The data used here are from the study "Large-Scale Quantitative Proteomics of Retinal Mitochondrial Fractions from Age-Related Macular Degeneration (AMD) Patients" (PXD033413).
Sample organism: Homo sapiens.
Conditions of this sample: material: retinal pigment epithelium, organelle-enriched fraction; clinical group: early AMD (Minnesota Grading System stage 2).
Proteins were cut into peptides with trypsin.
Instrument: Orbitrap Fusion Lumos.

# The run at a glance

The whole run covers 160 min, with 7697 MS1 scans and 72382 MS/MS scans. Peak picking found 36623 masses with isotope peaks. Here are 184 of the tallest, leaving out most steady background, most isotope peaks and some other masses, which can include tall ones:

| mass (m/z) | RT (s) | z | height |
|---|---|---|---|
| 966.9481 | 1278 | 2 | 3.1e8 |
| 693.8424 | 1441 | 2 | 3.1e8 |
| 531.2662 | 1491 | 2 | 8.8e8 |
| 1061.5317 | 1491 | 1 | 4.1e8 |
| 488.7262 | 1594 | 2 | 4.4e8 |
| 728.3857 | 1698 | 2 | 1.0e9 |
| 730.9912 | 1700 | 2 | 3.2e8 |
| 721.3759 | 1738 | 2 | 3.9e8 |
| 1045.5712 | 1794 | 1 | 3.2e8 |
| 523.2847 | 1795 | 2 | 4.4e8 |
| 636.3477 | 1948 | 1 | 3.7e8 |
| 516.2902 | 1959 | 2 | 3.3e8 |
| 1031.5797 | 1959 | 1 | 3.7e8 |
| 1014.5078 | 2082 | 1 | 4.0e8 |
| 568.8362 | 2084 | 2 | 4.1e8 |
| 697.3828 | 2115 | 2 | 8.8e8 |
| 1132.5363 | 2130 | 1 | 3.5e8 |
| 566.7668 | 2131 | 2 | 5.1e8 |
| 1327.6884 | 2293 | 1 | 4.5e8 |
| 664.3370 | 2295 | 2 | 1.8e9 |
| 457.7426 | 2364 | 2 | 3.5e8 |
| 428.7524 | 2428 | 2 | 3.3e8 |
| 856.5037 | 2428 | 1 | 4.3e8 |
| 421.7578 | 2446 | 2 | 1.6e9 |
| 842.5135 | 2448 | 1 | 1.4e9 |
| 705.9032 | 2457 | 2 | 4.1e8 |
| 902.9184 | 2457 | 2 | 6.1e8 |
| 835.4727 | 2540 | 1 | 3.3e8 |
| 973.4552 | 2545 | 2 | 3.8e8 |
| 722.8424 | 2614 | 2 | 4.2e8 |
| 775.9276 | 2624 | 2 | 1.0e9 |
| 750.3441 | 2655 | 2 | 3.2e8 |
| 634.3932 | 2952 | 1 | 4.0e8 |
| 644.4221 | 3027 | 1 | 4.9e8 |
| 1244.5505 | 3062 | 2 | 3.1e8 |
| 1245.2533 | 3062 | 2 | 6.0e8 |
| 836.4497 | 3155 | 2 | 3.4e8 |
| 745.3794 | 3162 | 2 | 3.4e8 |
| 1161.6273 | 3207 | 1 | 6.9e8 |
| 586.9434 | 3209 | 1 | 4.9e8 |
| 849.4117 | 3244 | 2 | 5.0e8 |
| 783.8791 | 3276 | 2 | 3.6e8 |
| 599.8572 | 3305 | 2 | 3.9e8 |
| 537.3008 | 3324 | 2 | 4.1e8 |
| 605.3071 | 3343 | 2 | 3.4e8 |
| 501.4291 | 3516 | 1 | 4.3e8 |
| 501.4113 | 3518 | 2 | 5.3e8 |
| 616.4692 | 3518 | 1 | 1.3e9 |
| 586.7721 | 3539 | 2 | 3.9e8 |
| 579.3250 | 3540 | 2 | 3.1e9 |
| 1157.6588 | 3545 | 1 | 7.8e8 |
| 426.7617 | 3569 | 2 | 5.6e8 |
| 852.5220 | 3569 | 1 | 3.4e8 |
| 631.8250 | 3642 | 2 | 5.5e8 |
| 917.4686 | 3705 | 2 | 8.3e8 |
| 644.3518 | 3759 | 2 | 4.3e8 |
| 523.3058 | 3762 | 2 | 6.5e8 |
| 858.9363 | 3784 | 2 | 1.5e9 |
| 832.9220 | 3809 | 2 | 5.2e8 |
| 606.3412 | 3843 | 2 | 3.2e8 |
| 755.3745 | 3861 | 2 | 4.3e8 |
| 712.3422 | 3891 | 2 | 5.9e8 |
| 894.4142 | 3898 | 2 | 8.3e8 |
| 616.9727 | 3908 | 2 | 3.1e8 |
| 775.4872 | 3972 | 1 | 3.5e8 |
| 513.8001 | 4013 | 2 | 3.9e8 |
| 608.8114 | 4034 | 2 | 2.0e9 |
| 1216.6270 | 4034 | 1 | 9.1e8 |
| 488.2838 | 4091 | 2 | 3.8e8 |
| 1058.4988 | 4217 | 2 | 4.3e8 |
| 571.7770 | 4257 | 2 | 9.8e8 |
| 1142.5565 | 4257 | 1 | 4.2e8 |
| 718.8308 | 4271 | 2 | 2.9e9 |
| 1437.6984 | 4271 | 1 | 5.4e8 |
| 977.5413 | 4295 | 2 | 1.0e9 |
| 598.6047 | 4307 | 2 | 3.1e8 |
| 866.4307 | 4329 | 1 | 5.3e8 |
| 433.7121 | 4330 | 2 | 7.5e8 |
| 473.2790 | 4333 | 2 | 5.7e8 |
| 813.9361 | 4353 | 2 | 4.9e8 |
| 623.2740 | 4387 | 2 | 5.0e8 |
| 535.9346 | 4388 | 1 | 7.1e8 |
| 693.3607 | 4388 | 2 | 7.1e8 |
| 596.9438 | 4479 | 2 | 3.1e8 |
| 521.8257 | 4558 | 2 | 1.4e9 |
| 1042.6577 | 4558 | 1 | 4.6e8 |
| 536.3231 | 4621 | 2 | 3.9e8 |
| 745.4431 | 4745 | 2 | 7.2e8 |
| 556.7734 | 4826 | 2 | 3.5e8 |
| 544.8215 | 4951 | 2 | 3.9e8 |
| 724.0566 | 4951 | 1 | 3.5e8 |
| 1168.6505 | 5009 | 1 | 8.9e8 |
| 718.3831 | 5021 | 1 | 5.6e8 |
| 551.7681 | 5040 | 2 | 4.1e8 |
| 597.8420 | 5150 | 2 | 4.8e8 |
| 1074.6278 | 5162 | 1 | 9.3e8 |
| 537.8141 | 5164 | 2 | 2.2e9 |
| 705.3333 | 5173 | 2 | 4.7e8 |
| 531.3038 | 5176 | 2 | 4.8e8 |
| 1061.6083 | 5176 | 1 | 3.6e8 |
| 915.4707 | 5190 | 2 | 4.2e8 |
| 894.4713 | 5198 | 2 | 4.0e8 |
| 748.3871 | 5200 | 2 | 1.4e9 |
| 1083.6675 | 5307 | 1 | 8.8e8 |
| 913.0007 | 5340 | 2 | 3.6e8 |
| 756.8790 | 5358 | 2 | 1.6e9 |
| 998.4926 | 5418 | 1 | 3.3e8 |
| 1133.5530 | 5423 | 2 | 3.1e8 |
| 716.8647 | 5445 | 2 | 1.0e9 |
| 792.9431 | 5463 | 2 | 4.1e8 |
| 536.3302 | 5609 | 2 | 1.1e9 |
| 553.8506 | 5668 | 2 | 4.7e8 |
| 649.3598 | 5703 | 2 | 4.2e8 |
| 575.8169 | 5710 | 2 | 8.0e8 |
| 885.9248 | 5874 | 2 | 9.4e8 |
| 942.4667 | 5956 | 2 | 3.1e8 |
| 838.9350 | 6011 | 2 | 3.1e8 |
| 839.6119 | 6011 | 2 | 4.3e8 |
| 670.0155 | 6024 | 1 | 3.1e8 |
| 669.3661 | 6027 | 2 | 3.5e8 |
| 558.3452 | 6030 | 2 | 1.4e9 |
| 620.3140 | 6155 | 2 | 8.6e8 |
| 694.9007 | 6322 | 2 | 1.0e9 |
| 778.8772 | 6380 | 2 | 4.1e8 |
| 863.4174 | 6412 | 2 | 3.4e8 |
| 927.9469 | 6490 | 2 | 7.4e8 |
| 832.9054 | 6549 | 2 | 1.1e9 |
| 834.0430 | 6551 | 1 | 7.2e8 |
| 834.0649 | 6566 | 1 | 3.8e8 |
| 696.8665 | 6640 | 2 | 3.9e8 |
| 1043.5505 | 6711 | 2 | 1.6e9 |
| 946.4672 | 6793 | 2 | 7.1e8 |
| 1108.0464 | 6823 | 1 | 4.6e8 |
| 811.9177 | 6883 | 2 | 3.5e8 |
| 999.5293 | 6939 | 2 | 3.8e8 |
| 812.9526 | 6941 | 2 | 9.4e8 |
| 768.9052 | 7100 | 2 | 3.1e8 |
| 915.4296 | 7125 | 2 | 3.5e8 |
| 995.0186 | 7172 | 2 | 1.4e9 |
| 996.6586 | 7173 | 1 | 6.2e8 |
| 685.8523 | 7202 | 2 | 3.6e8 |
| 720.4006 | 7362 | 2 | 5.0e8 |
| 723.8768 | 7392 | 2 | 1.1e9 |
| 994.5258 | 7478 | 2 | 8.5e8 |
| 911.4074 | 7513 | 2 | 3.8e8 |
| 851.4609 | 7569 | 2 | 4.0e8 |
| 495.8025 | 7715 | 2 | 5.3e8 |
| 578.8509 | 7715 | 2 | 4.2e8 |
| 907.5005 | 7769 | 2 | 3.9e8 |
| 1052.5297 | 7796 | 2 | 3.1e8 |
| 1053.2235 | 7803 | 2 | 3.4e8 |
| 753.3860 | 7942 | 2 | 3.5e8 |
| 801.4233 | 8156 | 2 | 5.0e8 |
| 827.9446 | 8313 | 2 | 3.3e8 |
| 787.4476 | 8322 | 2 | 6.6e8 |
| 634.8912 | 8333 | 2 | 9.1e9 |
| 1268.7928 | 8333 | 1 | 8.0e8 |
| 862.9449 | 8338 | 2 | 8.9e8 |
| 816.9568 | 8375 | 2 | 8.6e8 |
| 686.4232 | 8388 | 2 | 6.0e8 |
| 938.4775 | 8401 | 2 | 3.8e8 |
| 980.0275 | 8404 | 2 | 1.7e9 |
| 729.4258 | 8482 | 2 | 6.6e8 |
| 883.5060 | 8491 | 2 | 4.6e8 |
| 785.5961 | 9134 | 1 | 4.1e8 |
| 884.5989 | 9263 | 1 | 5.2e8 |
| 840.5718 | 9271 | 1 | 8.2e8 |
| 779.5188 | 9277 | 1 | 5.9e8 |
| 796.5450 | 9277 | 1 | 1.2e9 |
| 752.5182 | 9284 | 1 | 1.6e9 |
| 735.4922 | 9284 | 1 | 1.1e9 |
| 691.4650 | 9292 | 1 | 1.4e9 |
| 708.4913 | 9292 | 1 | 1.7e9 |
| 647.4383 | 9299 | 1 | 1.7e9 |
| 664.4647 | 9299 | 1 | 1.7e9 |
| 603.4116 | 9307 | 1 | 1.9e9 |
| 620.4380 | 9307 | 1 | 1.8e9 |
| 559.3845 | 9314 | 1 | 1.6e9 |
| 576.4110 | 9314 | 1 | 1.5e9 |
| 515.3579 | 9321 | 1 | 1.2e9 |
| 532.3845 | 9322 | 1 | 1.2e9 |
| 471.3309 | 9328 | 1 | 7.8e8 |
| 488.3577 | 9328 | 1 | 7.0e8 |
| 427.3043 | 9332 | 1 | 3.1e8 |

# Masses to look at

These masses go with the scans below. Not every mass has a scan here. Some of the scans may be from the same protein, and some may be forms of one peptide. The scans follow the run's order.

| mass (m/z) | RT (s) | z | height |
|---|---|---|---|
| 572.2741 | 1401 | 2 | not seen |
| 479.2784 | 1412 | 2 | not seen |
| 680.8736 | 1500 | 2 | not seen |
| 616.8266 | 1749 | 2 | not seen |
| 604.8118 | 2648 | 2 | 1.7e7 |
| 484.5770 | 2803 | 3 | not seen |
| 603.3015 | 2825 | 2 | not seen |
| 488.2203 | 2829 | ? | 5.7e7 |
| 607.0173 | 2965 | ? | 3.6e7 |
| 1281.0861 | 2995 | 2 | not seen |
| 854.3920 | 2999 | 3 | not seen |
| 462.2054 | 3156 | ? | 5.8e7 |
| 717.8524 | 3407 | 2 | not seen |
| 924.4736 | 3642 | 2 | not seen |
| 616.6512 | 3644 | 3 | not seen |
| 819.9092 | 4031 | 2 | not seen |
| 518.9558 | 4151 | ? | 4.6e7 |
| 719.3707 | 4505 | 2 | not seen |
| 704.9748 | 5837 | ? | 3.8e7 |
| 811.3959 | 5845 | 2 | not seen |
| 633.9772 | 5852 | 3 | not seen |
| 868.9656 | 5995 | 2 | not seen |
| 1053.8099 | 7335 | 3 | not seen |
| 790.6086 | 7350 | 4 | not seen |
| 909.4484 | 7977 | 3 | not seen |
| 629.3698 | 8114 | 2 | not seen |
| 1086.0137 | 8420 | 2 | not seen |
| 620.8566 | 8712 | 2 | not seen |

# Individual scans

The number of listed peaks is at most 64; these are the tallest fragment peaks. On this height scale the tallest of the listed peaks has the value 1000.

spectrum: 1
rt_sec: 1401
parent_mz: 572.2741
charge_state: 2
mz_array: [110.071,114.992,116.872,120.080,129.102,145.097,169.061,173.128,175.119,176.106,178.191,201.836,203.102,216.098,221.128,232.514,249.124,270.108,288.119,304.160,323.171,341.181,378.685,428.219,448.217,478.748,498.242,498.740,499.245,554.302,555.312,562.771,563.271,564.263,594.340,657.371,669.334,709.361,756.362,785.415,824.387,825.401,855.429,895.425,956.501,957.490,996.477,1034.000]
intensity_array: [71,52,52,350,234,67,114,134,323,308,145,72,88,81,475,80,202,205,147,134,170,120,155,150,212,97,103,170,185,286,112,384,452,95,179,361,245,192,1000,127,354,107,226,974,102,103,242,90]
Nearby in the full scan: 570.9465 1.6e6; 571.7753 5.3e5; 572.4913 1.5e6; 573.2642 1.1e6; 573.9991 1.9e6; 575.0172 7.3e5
Suggested sequence: FTADDQYKR (very strong)
Peak labels:
- 175.119: y1
- 594.340: y4
- 709.361: y5
- 824.387: y6
- 895.425: y7
- 448.217: y7++
- 996.477: y8
- 498.740: y8++
- 249.124: b2
- 221.128: a2
- 563.271: precursor-H2O++
- 270.108: internal TAD-H2O
- 288.119: internal TAD
- 120.080: imm. F
- 499.245: y8++ iso1

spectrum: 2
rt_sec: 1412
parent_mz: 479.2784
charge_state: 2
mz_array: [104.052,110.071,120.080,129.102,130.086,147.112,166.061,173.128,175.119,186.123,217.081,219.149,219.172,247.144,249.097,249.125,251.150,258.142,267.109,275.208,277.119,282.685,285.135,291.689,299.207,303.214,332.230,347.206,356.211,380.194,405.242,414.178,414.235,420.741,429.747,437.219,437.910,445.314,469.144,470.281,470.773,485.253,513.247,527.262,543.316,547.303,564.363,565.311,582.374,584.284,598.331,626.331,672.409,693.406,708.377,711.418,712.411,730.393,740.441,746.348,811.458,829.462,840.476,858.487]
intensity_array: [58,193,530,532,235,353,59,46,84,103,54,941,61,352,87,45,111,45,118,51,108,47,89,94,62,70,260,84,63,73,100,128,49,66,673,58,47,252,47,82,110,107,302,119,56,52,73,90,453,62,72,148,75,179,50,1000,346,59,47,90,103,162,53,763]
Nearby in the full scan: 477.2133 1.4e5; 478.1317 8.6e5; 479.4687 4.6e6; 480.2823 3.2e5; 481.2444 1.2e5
Suggested sequence: VFEHIGKK (very strong)
Peak labels:
- 147.112: y1
- 275.208: y2
- 332.230: y3
- 445.314: y4
- 582.374: y5
- 291.689: y5++
- 711.418: y6
- 356.211: y6++
- 858.487: y7
- 429.747: y7++
- 247.144: b2
- 513.247: b4
- 626.331: b5
- 129.102: y1-H2O
- 130.086: y1-NH3
- 693.406: y6-H2O
- 347.206: y6-H2O++
- 840.476: y7-H2O
- 420.741: y7-H2O++
- 219.149: a2
- 485.253: a4
- 470.281: precursor-H2O++
- 186.123: internal GK
- 249.097: internal EH-H2O
- 249.125: internal FE-CO
- 251.150: internal HI
- 267.109: internal EH
- 277.119: internal FE
- 299.207: internal IGK
- 380.194: internal EHI
- 414.178: internal FEH
- 527.262: internal FEHI
- 110.071: imm. H
- 120.080: imm. F

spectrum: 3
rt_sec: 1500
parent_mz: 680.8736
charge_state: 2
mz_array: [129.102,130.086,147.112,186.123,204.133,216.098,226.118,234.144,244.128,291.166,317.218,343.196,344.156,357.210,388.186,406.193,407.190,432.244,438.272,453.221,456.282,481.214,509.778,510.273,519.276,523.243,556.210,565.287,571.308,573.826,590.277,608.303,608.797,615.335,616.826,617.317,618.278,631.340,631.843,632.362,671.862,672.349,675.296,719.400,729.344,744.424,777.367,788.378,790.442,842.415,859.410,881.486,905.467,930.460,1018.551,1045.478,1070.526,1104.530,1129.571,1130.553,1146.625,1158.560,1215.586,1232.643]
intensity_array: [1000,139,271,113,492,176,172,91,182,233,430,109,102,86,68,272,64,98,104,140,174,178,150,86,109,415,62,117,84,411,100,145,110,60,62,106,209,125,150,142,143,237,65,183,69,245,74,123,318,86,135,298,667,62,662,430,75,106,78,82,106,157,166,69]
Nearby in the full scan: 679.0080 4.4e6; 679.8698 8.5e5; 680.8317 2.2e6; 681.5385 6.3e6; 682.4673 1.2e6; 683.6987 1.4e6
Suggested sequence: VDKLDASESLRK (very strong)
Peak labels:
- 147.112: y1
- 632.362: y5
- 719.400: y6
- 790.442: y7
- 905.467: y8
- 1018.551: y9
- 509.778: y9++
- 1146.625: y10
- 573.826: y10++
- 631.340: y11++
- 343.196: b3
- 456.282: b4
- 571.308: b5
- 129.102: y1-H2O
- 130.086: y1-NH3
- 615.335: y5-NH3
- 438.272: b4-H2O
- 671.862: precursor-H2O++
- 672.349: precursor-NH3++
- 357.210: internal DKL
- 631.843: y11++ iso1
Likely also present: SQQHHGLAADLGK/2 at m/z 681.35, with y2 204.133, b2 216.098, y3 317.218, b3 344.156, y4 432.244, b4 481.214, b6 675.296, y8 744.424, b7 788.378, b8 859.410, y9 881.486, b10 1045.478, b11 1158.560, b12 1215.586

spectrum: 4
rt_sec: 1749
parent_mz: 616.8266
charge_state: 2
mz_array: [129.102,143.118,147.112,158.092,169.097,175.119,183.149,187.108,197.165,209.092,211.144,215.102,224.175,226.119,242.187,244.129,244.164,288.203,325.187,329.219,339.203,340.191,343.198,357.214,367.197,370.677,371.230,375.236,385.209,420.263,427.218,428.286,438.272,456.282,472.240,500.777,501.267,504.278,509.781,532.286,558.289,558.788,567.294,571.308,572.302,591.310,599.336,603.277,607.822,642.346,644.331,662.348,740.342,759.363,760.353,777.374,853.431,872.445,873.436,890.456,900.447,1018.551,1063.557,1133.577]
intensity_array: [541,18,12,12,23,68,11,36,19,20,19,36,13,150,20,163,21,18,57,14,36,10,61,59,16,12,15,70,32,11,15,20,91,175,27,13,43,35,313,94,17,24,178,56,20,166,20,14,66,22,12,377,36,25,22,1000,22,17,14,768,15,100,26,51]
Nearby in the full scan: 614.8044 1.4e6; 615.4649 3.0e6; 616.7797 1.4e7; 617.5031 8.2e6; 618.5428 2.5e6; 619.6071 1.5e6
Compared with scan 3, this peptide measures about 128.09 Da lighter. The peaks in common include scan 3's b3, b4 and b5. Moved by the same mass: scan 3's y5 to 504.278 (y4 here), y6 to 591.310 (y5 here), y7 to 662.348 (y6 here), y8 to 777.374 (y7 here), y9 to 890.456 (y8 here).
Suggested sequence: VDKLDASESLR (very strong)
Peak labels:
- 175.119: y1
- 288.203: y2
- 375.236: y3
- 504.278: y4
- 591.310: y5
- 662.348: y6
- 777.374: y7
- 890.456: y8
- 1018.551: y9
- 509.781: y9++
- 1133.577: y10
- 567.294: y10++
- 215.102: b2
- 343.198: b3
- 456.282: b4
- 571.308: b5
- 642.346: b6
- 158.092: y1-NH3
- 644.331: y6-H2O
- 759.363: y7-H2O
- 760.353: y7-NH3
- 872.445: y8-H2O
- 873.436: y8-NH3
- 500.777: y9-H2O++
- 501.267: y9-NH3++
- 558.289: y10-H2O++
- 325.187: b3-H2O
- 438.272: b4-H2O
- 187.108: a2
- 428.286: a4
- 607.822: precursor-H2O++
- 242.187: internal KL
- 244.129: internal DK
- 357.214: internal DKL
- 472.240: internal DKLD
- 558.788: y10-H2O++ iso1

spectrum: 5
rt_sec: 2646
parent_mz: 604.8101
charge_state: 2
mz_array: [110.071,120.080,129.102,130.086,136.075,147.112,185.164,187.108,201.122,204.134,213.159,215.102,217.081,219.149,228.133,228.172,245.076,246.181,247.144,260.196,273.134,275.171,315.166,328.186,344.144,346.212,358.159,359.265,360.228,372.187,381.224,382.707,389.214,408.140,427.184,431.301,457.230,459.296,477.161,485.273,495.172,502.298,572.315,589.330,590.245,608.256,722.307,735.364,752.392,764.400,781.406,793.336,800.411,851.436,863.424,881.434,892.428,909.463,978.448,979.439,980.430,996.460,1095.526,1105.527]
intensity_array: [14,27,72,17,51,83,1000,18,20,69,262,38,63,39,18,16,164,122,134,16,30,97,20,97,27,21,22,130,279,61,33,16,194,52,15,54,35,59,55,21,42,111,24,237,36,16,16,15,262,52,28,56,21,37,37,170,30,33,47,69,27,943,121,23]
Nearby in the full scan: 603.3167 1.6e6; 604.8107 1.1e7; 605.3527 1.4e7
Suggested sequence: LVDEYSLNAGK (very strong)
Peak labels:
- 147.112: y1
- 204.134: y2
- 275.171: y3
- 389.214: y4
- 502.298: y5
- 589.330: y6
- 752.392: y7
- 881.434: y8
- 996.460: y9
- 1095.526: y10
- 213.159: b2
- 328.186: b3
- 457.230: b4
- 129.102: y1-H2O
- 130.086: y1-NH3
- 187.108: y2-NH3
- 372.187: y4-NH3
- 485.273: y5-NH3
- 735.364: y7-NH3
- 863.424: y8-H2O
- 978.448: y9-H2O
- 979.439: y9-NH3
- 185.164: a2
- 201.122: internal SL
- 215.102: internal VD
- 217.081: internal DE-CO
- 228.133: internal LN
- 245.076: internal DE
- 315.166: internal SLN
- 344.144: internal VDE
- 408.140: internal DEY
- 495.172: internal DEYS
- 136.075: imm. Y

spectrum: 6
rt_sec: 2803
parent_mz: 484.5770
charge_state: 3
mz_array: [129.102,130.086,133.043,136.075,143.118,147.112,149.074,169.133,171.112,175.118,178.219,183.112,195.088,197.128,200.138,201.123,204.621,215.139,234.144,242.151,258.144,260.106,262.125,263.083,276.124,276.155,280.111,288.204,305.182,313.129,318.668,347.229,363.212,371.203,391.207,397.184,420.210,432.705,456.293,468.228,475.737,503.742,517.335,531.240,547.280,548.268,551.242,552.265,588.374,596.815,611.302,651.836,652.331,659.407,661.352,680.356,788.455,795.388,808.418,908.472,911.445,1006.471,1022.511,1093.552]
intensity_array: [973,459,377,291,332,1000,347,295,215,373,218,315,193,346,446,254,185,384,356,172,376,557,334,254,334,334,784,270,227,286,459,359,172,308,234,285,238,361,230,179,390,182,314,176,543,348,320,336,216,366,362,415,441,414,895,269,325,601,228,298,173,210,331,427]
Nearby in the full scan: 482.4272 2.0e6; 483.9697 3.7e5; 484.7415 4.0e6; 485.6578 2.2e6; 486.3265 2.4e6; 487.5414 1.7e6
Suggested sequence: MQVANIDKFEEK (very strong)
Peak labels:
- 147.112: y1
- 276.155: y2
- 552.265: y4
- 680.356: y5
- 795.388: y6
- 908.472: y7
- 1022.511: y8
- 1093.552: y9
- 547.280: y9++
- 596.815: y10++
- 260.106: b2
- 129.102: y1-H2O
- 130.086: y1-NH3
- 258.144: y2-H2O
- 651.836: y11-H2O++
- 652.331: y11-NH3++

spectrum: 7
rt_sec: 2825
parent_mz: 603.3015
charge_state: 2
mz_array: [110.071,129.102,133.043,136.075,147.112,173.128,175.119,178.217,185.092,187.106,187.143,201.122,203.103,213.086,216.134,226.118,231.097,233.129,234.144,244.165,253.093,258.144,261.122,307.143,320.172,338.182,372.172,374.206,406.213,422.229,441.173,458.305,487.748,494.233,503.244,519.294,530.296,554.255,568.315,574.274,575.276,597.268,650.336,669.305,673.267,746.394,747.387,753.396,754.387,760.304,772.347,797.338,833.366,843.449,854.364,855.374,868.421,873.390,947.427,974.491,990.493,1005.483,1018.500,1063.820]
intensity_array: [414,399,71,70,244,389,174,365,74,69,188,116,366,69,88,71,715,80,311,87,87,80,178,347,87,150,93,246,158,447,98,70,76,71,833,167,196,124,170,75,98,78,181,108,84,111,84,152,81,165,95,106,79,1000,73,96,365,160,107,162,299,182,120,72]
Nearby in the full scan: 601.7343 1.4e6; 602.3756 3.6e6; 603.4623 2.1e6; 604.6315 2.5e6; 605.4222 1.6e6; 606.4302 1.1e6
Suggested sequence: SIHDFC(cam)LVSK (very strong)
Peak labels:
- 147.112: y1
- 234.144: y2
- 753.396: y6
- 868.421: y7
- 1005.483: y8
- 503.244: y8++
- 201.122: b2
- 338.182: b3
- 760.304: b6
- 873.390: b7
- 129.102: y1-H2O
- 216.134: y2-H2O
- 494.233: y8-H2O++
- 320.172: b3-H2O
- 855.374: b7-H2O
- 173.128: a2
- 110.071: imm. H
- 133.043: imm. C(cam)

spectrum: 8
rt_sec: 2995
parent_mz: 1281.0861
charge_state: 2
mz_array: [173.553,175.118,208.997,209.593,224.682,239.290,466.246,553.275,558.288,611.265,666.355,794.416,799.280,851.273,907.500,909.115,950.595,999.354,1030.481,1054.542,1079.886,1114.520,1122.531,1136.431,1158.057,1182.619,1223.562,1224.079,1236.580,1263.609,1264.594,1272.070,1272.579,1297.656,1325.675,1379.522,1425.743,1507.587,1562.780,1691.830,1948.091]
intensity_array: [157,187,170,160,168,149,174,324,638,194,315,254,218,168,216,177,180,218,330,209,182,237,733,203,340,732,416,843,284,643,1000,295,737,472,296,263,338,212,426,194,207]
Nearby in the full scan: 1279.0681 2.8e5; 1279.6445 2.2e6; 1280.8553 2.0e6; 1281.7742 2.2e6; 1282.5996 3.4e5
Suggested sequence: DMAPSHC(cam)AEHKDQFLQLSQYR (very strong)
Peak labels:
- 175.118: y1
- 466.246: y3
- 553.275: y4
- 666.355: y5
- 794.416: y6
- 907.500: y7
- 1182.619: y9
- 1297.656: y10
- 1425.743: y11
- 1562.780: y12
- 1691.830: y13
- 1030.481: y16++
- 1122.531: y18++
- 1158.057: y19++
- 1223.562: y20++
- 799.280: b7
- 999.354: b9
- 1136.431: b10
- 1379.522: b12
- 1507.587: b13
- 1272.070: precursor-H2O++
- 1272.579: precursor-NH3++

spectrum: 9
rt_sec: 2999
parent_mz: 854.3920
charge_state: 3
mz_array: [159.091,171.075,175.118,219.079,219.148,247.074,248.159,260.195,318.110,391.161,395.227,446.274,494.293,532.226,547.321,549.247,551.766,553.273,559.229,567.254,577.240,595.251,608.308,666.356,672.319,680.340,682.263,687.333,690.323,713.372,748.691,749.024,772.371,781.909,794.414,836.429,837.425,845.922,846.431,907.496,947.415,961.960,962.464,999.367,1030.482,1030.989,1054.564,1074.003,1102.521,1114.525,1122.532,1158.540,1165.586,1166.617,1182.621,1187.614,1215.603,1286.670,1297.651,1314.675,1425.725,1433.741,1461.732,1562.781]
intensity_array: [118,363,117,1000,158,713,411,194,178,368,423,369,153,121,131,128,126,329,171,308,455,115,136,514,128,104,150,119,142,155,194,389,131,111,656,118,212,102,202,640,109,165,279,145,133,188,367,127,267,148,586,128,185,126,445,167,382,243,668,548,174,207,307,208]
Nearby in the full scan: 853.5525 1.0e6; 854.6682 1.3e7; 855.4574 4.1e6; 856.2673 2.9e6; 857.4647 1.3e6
Same neutral mass as scan 8, at another charge and at about the same time. Shared peaks include scan 8's y5, y6, y7, y9, y10, y11, y16++ and y18++.
Suggested sequence: DMAPSHC(cam)AEHKDQFLQLSQYR (very strong)
Peak labels:
- 175.118: y1
- 553.273: y4
- 666.356: y5
- 794.414: y6
- 907.496: y7
- 1054.564: y8
- 1182.621: y9
- 1297.651: y10
- 1425.725: y11
- 713.372: y11++
- 781.909: y12++
- 846.431: y13++
- 961.960: y15++
- 1030.482: y16++
- 1074.003: y17++
- 1122.532: y18++
- 748.691: y18+++
- 772.371: y19+++
- 247.074: b2
- 318.110: b3
- 999.367: b9
- 1165.586: y9-NH3
- 837.425: y13-H2O++
- 219.079: a2
- 391.161: internal DQF
- 682.263: internal PSHC(cam)AE
- 749.024: y18+++ iso1
- 962.464: y15++ iso1
- 1030.989: y16++ iso1
Likely also present: VFEGNRPTNSIVFTK/2 at m/z 854.95, with y2 248.159, y3 395.227, y4 494.293, b10 1102.521, b11 1215.603, b12 1314.675, b14 1562.781

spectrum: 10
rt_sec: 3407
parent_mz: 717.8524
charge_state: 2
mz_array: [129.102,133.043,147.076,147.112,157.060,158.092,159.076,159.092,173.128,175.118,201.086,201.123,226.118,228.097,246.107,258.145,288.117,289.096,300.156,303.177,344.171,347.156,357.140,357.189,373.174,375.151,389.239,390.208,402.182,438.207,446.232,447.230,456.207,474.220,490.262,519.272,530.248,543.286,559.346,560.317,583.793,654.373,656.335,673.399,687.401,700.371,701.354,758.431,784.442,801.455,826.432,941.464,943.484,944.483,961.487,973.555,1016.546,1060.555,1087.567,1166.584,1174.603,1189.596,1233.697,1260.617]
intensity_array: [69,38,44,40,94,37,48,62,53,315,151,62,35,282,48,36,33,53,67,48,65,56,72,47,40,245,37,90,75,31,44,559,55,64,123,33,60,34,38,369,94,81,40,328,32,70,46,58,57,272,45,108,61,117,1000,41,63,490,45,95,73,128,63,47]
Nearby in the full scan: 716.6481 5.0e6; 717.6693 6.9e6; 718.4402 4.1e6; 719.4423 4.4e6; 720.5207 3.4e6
Suggested sequence: SSAEVC(cam)QLLGSQR (very strong)
Peak labels:
- 175.118: y1
- 303.177: y2
- 390.208: y3
- 447.230: y4
- 560.317: y5
- 673.399: y6
- 801.455: y7
- 961.487: y8
- 1060.555: y9
- 1189.596: y10
- 246.107: b3
- 375.151: b4
- 474.220: b5
- 158.092: y1-NH3
- 543.286: y5-NH3
- 943.484: y8-H2O
- 157.060: b2-H2O
- 228.097: b3-H2O
- 357.140: b4-H2O
- 456.207: b5-H2O
- 147.076: a2
- 347.156: a4
- 159.076: internal SA
- 201.086: internal AE
- 258.145: internal LGS
- 288.117: internal SAE
- 289.096: internal C(cam)Q
- 300.156: internal AEV
- 402.182: internal C(cam)QL
- 133.043: imm. C(cam)

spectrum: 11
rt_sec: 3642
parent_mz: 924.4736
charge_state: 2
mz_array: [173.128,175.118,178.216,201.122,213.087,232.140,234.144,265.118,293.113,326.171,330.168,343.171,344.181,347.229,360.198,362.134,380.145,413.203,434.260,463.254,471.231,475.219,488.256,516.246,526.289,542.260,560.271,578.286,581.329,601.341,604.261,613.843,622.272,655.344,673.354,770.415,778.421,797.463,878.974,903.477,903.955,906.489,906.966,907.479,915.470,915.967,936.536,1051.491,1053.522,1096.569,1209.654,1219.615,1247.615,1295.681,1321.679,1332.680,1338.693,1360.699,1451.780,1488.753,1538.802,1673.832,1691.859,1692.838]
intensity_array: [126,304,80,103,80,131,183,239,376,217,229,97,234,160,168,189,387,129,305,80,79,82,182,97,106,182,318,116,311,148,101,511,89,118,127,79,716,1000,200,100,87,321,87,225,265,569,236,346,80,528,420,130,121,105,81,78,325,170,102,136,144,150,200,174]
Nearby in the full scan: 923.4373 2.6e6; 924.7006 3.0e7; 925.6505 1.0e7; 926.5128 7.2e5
Suggested sequence: YESLELC(cam)RPVLQQGR (very strong)
Peak labels:
- 175.118: y1
- 232.140: y2
- 360.198: y3
- 488.256: y4
- 601.341: y5
- 797.463: y7
- 613.843: y10++
- 778.421: y13++
- 293.113: b2
- 380.145: b3
- 622.272: b5
- 1051.491: b8
- 1247.615: b10
- 1360.699: b11
- 1488.753: b12
- 1673.832: b14
- 343.171: y3-NH3
- 471.231: y4-NH3
- 936.536: y8-NH3
- 1096.569: y9-NH3
- 1209.654: y10-NH3
- 1338.693: y11-NH3
- 1451.780: y12-NH3
- 1538.802: y13-NH3
- 362.134: b3-H2O
- 475.219: b4-H2O
- 604.261: b5-H2O
- 265.118: a2
- 1219.615: a10
- 915.470: precursor-H2O++
- 915.967: precursor-NH3++
- 173.128: internal SL-CO
- 201.122: internal SL
- 330.168: internal ESL
- 516.246: internal LELC(cam)

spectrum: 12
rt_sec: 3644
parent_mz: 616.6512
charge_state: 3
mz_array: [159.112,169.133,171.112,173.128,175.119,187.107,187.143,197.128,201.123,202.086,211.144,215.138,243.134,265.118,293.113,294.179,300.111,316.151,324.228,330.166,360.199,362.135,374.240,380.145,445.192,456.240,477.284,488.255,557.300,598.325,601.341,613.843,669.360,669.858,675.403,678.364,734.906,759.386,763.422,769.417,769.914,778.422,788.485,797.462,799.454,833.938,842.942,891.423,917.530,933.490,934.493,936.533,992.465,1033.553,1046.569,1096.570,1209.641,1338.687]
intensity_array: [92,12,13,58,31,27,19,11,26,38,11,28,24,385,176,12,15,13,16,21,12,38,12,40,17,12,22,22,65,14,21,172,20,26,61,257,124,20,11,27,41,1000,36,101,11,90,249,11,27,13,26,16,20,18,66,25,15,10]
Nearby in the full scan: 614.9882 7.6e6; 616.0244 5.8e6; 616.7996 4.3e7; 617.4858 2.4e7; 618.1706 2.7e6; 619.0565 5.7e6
The same neutral mass as scan 11, in a different charge state and at about the same time. The peaks in common include that scan's b3, y1, y3, y4, y5, y7, y10++ and y13++.
Suggested sequence: YESLELC(cam)RPVLQQGR (very strong)
Peak labels:
- 175.119: y1
- 360.199: y3
- 488.255: y4
- 601.341: y5
- 797.462: y7
- 477.284: y8++
- 557.300: y9++
- 613.843: y10++
- 678.364: y11++
- 734.906: y12++
- 778.422: y13++
- 842.942: y14++
- 293.113: b2
- 380.145: b3
- 936.533: y8-NH3
- 1096.570: y9-NH3
- 1209.641: y10-NH3
- 1338.687: y11-NH3
- 669.360: y11-H2O++
- 769.417: y13-H2O++
- 769.914: y13-NH3++
- 833.938: y14-H2O++
- 362.135: b3-H2O
- 265.118: a2
- 169.133: internal PV-CO
- 173.128: internal SL-CO
- 197.128: internal PV
- 201.123: internal SL
- 215.138: internal LE-CO
- 243.134: internal LE
- 330.166: internal ESL
- 669.858: y11-H2O++ iso1

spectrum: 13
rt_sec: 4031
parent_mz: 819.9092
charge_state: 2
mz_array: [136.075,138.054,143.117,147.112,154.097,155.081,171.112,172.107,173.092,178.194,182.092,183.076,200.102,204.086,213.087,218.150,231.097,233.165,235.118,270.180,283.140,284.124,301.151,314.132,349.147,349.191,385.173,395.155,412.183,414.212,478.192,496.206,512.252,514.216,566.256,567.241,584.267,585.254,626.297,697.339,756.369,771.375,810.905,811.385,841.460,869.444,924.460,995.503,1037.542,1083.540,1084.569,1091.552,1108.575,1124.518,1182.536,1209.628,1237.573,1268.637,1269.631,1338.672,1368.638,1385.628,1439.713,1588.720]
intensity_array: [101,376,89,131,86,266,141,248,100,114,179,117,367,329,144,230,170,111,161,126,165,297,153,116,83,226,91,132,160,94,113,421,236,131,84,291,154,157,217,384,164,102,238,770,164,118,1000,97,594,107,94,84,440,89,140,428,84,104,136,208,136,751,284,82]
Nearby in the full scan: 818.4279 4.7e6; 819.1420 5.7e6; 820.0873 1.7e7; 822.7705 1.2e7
Suggested sequence: QATETAILNANYMAK (very strong)
Peak labels:
- 147.112: y1
- 218.150: y2
- 349.191: y3
- 512.252: y4
- 626.297: y5
- 697.339: y6
- 811.385: y7
- 924.460: y8
- 1037.542: y9
- 1108.575: y10
- 1209.628: y11
- 1338.672: y12
- 1439.713: y13
- 200.102: b2
- 301.151: b3
- 1091.552: y10-NH3
- 182.092: b2-H2O
- 183.076: b2-NH3
- 283.140: b3-H2O
- 284.124: b3-NH3
- 412.183: b4-H2O
- 514.216: b5-NH3
- 584.267: b6-H2O
- 585.254: b6-NH3
- 995.503: b10-H2O
- 172.107: a2
- 810.905: precursor-H2O++
- 155.081: internal AT-H2O
- 173.092: internal AT
- 213.087: internal TE-H2O
- 231.097: internal TE
- 349.147: internal ANY
- 136.075: imm. Y

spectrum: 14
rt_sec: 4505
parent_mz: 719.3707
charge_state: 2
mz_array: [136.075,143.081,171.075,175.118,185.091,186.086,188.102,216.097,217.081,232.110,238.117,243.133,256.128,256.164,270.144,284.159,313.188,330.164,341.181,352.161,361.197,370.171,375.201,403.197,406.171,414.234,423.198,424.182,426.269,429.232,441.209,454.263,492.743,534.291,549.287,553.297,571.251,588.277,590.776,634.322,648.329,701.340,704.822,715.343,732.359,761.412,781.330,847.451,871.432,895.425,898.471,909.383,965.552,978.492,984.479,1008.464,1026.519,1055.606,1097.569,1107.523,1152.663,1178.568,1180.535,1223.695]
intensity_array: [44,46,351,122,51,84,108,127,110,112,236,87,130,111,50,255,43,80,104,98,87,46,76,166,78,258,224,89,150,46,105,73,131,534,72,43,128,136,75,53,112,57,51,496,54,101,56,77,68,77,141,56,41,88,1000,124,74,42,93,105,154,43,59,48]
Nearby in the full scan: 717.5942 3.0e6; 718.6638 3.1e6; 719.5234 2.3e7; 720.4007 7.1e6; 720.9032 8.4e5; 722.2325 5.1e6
Suggested sequence: GLP(ox)GLP(ox)GVPGM(ox)P(ox)GPK (very weak); or GLP(ox)GLP(ox)GVP(ox)GMP(ox)GPK (very weak); or GLP(ox)GLP(ox)GVPGM(ox)PGP(ox)K (very weak)
Peak labels (best match):
- 414.234: y4
- 715.343: y7
- 871.432: y9
- 984.479: y10
- 492.743: y10++
- 1097.569: y11
- 549.287: y11++
- 634.322: y13++
- 284.159: b3
- 341.181: b4
- 454.263: b5
- 256.164: a3
- 313.188: a4
- 426.269: a5
- 270.144: internal P(ox)GV
- 553.297: internal P(ox)GLP(ox)GV
- 571.251: internal P(ox)GVPGM(ox)

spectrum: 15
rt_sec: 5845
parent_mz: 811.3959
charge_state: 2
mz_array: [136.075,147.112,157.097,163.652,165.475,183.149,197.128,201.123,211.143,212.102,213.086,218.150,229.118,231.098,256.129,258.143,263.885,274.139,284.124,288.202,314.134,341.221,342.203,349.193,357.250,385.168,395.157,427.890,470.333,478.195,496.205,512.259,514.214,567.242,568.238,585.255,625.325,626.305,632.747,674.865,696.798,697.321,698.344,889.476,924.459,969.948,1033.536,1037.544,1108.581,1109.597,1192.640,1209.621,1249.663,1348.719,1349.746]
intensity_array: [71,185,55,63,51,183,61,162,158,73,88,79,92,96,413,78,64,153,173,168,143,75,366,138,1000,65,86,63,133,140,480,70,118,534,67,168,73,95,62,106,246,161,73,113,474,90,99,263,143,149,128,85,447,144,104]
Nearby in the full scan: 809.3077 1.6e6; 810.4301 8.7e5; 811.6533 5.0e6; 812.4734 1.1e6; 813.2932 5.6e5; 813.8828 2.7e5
Compared with scan 13, this peptide measures about 17.03 Da lighter. Shared peaks include scan 13's y2, y3, y4, y5, y8, y9, y10 and y11. Moved by the same mass: scan 13's b3 to 284.124.
Suggested sequence: (pyro)-QATETAILNANYMAK (very strong)
Peak labels:
- 147.112: y1
- 218.150: y2
- 349.193: y3
- 512.259: y4
- 626.305: y5
- 697.321: y6
- 924.459: y8
- 1037.544: y9
- 1108.581: y10
- 1209.621: y11
- 284.124: b3
- 514.214: b5
- 585.255: b6
- 698.344: b7
- 201.123: y2-NH3
- 395.157: b4-H2O
- 496.205: b5-H2O
- 567.242: b6-H2O
- 256.129: a3
- 213.086: internal TE-H2O
- 231.098: internal TE
- 341.221: internal ILN
- 136.075: imm. Y
Likely also present: SSVVGGFVSHYLLEK/2 at m/z 811.43, with b3 274.139, y7 889.476, y10 1192.640, y11 1249.663, y12 1348.719

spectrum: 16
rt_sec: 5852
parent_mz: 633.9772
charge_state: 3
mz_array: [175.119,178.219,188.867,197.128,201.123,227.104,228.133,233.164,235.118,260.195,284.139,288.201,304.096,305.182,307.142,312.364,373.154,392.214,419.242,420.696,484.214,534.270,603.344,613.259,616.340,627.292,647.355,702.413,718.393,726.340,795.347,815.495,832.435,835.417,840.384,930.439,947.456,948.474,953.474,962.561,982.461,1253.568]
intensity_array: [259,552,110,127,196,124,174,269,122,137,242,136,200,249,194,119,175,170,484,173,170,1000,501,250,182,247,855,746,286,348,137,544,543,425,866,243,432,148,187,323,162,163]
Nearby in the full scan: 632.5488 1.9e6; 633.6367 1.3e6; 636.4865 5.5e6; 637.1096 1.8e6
Suggested sequence: SGTHTEINLDNAIDMIR (very strong)
Peak labels:
- 175.119: y1
- 288.201: y2
- 419.242: y3
- 534.270: y4
- 647.355: y5
- 718.393: y6
- 832.435: y7
- 947.456: y8
- 484.214: b5
- 613.259: b6
- 726.340: b7
- 840.384: b8
- 420.696: b8++
- 953.474: b9
- 1253.568: b12
- 627.292: b12++
- 930.439: y8-NH3
- 228.133: internal IN

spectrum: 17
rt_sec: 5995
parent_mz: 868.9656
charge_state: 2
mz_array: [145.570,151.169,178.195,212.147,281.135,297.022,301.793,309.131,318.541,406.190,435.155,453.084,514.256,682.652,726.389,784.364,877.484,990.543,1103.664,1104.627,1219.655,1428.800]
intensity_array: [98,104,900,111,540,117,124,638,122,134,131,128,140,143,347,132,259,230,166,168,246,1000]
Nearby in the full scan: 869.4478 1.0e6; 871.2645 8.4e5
Suggested sequence: GGGHPLDLLSVTLASGSR (weak)
Peak labels:
- 877.484: y9
- 990.543: y10
- 1428.800: y14
- 309.131: b4
- 406.190: b5
- 281.135: a4

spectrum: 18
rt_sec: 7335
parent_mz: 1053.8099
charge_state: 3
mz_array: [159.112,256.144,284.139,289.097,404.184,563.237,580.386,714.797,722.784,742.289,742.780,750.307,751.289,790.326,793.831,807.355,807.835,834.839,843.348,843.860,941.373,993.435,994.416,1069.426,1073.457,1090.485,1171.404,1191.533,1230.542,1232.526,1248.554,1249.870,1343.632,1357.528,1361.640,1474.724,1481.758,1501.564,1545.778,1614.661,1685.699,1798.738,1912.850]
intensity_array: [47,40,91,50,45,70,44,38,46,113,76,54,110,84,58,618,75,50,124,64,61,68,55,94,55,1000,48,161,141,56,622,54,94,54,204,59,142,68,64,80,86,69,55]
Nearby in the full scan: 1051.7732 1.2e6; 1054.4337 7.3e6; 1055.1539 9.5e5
Suggested sequence: SVC(cam)QEAEHQC(cam)QSGLALLGTPWPFNC(cam)NR (very strong)
Peak labels:
- 563.237: y4
- 807.355: y6
- 404.184: y6++
- 993.435: y7
- 1090.485: y8
- 1191.533: y9
- 1248.554: y10
- 1361.640: y11
- 1474.724: y12
- 1545.778: y13
- 941.373: b8
- 1069.426: b9
- 1357.528: b11
- 722.784: b12++
- 1501.564: b13
- 751.289: b13++
- 1614.661: b14
- 807.835: b14++
- 1685.699: b15
- 843.348: b15++
- 790.326: y6-NH3
- 1073.457: y8-NH3
- 1230.542: y10-H2O
- 1343.632: y11-H2O
- 742.289: b13-H2O++
- 742.780: b13-NH3++
- 834.839: b15-NH3++
- 159.112: a2
- 256.144: internal PW-CO
- 284.139: internal PW
- 289.097: internal C(cam)Q

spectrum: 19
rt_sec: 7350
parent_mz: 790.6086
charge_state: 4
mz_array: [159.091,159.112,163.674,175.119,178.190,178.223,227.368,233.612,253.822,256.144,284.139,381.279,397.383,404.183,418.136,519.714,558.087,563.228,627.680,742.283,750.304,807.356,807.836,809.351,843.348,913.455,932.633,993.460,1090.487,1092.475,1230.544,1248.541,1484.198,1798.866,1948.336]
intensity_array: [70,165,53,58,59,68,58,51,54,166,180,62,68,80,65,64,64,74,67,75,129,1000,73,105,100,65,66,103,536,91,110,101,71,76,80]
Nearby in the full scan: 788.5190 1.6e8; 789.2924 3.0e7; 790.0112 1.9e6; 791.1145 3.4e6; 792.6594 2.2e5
Same neutral mass as scan 18, at another charge and at about the same time. Recurring here: scan 18's b14++, b15++, y4, y6, y6++, y8 and y10.
Suggested sequence: SVC(cam)QEAEHQC(cam)QSGLALLGTPWPFNC(cam)NR (strong)
Peak labels:
- 175.119: y1
- 563.228: y4
- 807.356: y6
- 404.183: y6++
- 1090.487: y8
- 1248.541: y10
- 807.836: b14++
- 843.348: b15++
- 1230.544: y10-H2O
- 742.283: b13-H2O++
- 159.112: a2
- 256.144: internal PW-CO
- 284.139: internal PW
- 418.136: internal C(cam)QE
- 159.091: imm. W

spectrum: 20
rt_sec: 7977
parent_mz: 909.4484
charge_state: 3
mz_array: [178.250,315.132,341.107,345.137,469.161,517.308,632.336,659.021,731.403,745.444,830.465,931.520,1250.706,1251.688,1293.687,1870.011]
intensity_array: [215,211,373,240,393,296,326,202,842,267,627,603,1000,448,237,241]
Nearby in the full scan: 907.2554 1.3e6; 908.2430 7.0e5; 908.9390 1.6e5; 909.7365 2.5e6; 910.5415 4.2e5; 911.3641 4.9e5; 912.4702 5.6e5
Suggested sequence: YGISNIDTTIEGTSDDLTVVDAASLR (weak)
Peak labels:
- 517.308: y5
- 632.336: y6
- 731.403: y7
- 830.465: y8
- 931.520: y9
- 345.137: internal DAAS

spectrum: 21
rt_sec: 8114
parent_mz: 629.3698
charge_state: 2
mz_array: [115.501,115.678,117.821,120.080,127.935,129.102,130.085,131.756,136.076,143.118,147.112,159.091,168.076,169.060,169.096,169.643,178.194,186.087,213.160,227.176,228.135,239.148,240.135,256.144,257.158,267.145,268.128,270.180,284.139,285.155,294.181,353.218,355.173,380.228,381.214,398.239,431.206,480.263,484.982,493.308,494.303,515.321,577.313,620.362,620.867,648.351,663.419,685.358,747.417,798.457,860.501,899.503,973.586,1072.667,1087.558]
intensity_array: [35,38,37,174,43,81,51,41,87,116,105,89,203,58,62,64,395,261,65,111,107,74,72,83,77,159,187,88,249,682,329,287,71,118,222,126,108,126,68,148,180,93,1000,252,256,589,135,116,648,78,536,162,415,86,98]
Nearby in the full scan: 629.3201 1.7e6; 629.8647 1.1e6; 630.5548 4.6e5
Suggested sequence: QGVLLVAPWFK (very strong)
Peak labels:
- 147.112: y1
- 294.181: y2
- 480.263: y3
- 577.313: y4
- 648.351: y5
- 747.417: y6
- 860.501: y7
- 973.586: y8
- 186.087: b2
- 285.155: b3
- 398.239: b4
- 129.102: y1-H2O
- 130.085: y1-NH3
- 168.076: b2-H2O
- 169.060: b2-NH3
- 267.145: b3-H2O
- 268.128: b3-NH3
- 380.228: b4-H2O
- 381.214: b4-NH3
- 493.308: b5-H2O
- 663.419: b7-H2O
- 257.158: a3
- 620.362: precursor-H2O++
- 169.096: internal AP
- 213.160: internal VL
- 227.176: internal LL
- 256.144: internal PW-CO
- 270.180: internal GVL
- 284.139: internal PW
- 355.173: internal APW
- 431.206: internal PWF
- 120.080: imm. F
- 159.091: imm. W
- 620.867: precursor-H2O++ iso1

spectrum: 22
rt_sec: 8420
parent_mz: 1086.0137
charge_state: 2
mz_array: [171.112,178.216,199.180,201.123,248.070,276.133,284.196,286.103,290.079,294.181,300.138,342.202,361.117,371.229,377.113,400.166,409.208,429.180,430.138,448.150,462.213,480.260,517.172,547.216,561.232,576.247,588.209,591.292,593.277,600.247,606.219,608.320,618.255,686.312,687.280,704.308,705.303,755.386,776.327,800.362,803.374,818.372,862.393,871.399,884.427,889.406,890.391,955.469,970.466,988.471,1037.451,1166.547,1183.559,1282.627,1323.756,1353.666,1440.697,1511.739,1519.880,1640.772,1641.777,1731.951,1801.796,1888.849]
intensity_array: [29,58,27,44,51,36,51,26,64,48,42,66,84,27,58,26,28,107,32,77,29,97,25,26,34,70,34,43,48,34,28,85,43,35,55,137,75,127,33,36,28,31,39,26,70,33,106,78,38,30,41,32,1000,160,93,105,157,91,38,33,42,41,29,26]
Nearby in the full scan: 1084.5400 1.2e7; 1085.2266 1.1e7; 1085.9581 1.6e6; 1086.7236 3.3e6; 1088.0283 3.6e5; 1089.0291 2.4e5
Suggested sequence: GILSC(cam)EASAVPMAEFQWFK (very strong)
Peak labels:
- 294.181: y2
- 480.260: y3
- 608.320: y4
- 755.386: y5
- 884.427: y6
- 955.469: y7
- 1183.559: y9
- 1282.627: y10
- 1353.666: y11
- 1440.697: y12
- 1511.739: y13
- 1640.772: y14
- 171.112: b2
- 284.196: b3
- 371.229: b4
- 818.372: b8
- 889.406: b9
- 988.471: b10
- 591.292: y4-NH3
- 800.362: b8-H2O
- 871.399: b9-H2O
- 970.466: b10-H2O
- 201.123: internal LS
- 248.070: internal SC(cam)
- 276.133: internal FQ
- 290.079: internal C(cam)E
- 300.138: internal PMA
- 361.117: internal C(cam)EA
- 377.113: internal SC(cam)E
- 429.180: internal PMAE
- 448.150: internal SC(cam)EA
- 462.213: internal FQW
- 576.247: internal PMAEF
- 704.308: internal PMAEFQ
- 1641.777: y14 iso1

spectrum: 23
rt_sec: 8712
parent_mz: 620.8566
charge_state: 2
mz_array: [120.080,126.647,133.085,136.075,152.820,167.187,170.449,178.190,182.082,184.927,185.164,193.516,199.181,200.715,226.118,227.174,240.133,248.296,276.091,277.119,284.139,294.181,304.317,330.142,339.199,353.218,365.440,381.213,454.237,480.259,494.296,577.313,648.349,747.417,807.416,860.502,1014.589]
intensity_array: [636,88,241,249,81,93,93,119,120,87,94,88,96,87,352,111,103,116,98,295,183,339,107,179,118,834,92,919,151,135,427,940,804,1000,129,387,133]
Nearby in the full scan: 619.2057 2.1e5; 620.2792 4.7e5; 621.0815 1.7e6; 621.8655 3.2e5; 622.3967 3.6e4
Compared with scan 21, the neutral mass is about 17.03 Da lighter. The peaks in common include that scan's y2, y3, y4, y5, y6 and y7. Moved by the same mass: scan 21's b4 to 381.213.
Suggested sequence: (pyro)-QGVLLVAPWFK (very strong)
Peak labels:
- 294.181: y2
- 480.259: y3
- 577.313: y4
- 648.349: y5
- 747.417: y6
- 860.502: y7
- 381.213: b4
- 494.296: b5
- 240.133: a3
- 353.218: a4
- 199.181: internal LL-CO
- 227.174: internal LL
- 284.139: internal PW
- 120.080: imm. F

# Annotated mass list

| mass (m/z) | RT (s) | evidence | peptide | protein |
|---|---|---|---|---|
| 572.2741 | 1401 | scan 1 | FTADDQYKR | NBAS |
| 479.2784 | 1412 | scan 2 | VFEHIGKK | CAT |
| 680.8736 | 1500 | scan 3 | VDKLDASESLRK | CLTC |
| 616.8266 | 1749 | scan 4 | VDKLDASESLR | CLTC |
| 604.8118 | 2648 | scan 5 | LVDEYSLNAGK | HK1 |
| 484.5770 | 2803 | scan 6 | MQVANIDKFEEK | SPG7 |
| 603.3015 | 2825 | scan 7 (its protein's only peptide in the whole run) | SIHDFC(cam)LVSK | SPINT2 (rests on one peptide) |
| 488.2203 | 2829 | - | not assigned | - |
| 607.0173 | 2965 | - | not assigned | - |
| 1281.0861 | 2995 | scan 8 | DMAPSHC(cam)AEHKDQFLQLSQYR | H6PD |
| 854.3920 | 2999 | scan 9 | DMAPSHC(cam)AEHKDQFLQLSQYR | H6PD |
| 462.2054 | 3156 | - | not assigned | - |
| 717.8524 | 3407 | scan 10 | SSAEVC(cam)QLLGSQR | HEG1 |
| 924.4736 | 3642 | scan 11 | YESLELC(cam)RPVLQQGR | CLTC |
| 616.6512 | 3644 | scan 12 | YESLELC(cam)RPVLQQGR | CLTC |
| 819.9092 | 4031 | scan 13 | QATETAILNANYMAK | GLDC |
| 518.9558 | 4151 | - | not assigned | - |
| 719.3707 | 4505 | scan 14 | GLP(ox)GLP(ox)GVPGM(ox)P(ox)GPK (only a guess) | COLEC12, if the peptide is right |
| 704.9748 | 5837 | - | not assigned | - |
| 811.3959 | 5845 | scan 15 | (pyro)-QATETAILNANYMAK | GLDC |
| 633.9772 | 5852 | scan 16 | SGTHTEINLDNAIDMIR | NNT |
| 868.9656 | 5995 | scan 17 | GGGHPLDLLSVTLASGSR (uncertain) | SPHK2, if the peptide is right |
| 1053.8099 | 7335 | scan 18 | SVC(cam)QEAEHQC(cam)QSGLALLGTPWPFNC(cam)NR | MFRP |
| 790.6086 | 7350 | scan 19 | SVC(cam)QEAEHQC(cam)QSGLALLGTPWPFNC(cam)NR | MFRP |
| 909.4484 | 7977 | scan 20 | YGISNIDTTIEGTSDDLTVVDAASLR (uncertain) | MFF, if the peptide is right |
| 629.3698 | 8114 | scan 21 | QGVLLVAPWFK | SLC23A2 |
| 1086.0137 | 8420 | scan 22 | GILSC(cam)EASAVPMAEFQWFK | OPCML |
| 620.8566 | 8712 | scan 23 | (pyro)-QGVLLVAPWFK | SLC23A2 |

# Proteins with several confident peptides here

- Scans 3, 4, 11 and 12: 3 peptides of Clathrin heavy chain 1 (CLTC, Q00610). These scans cover residues 430-444 and 1610-1621 of its 1675 residues.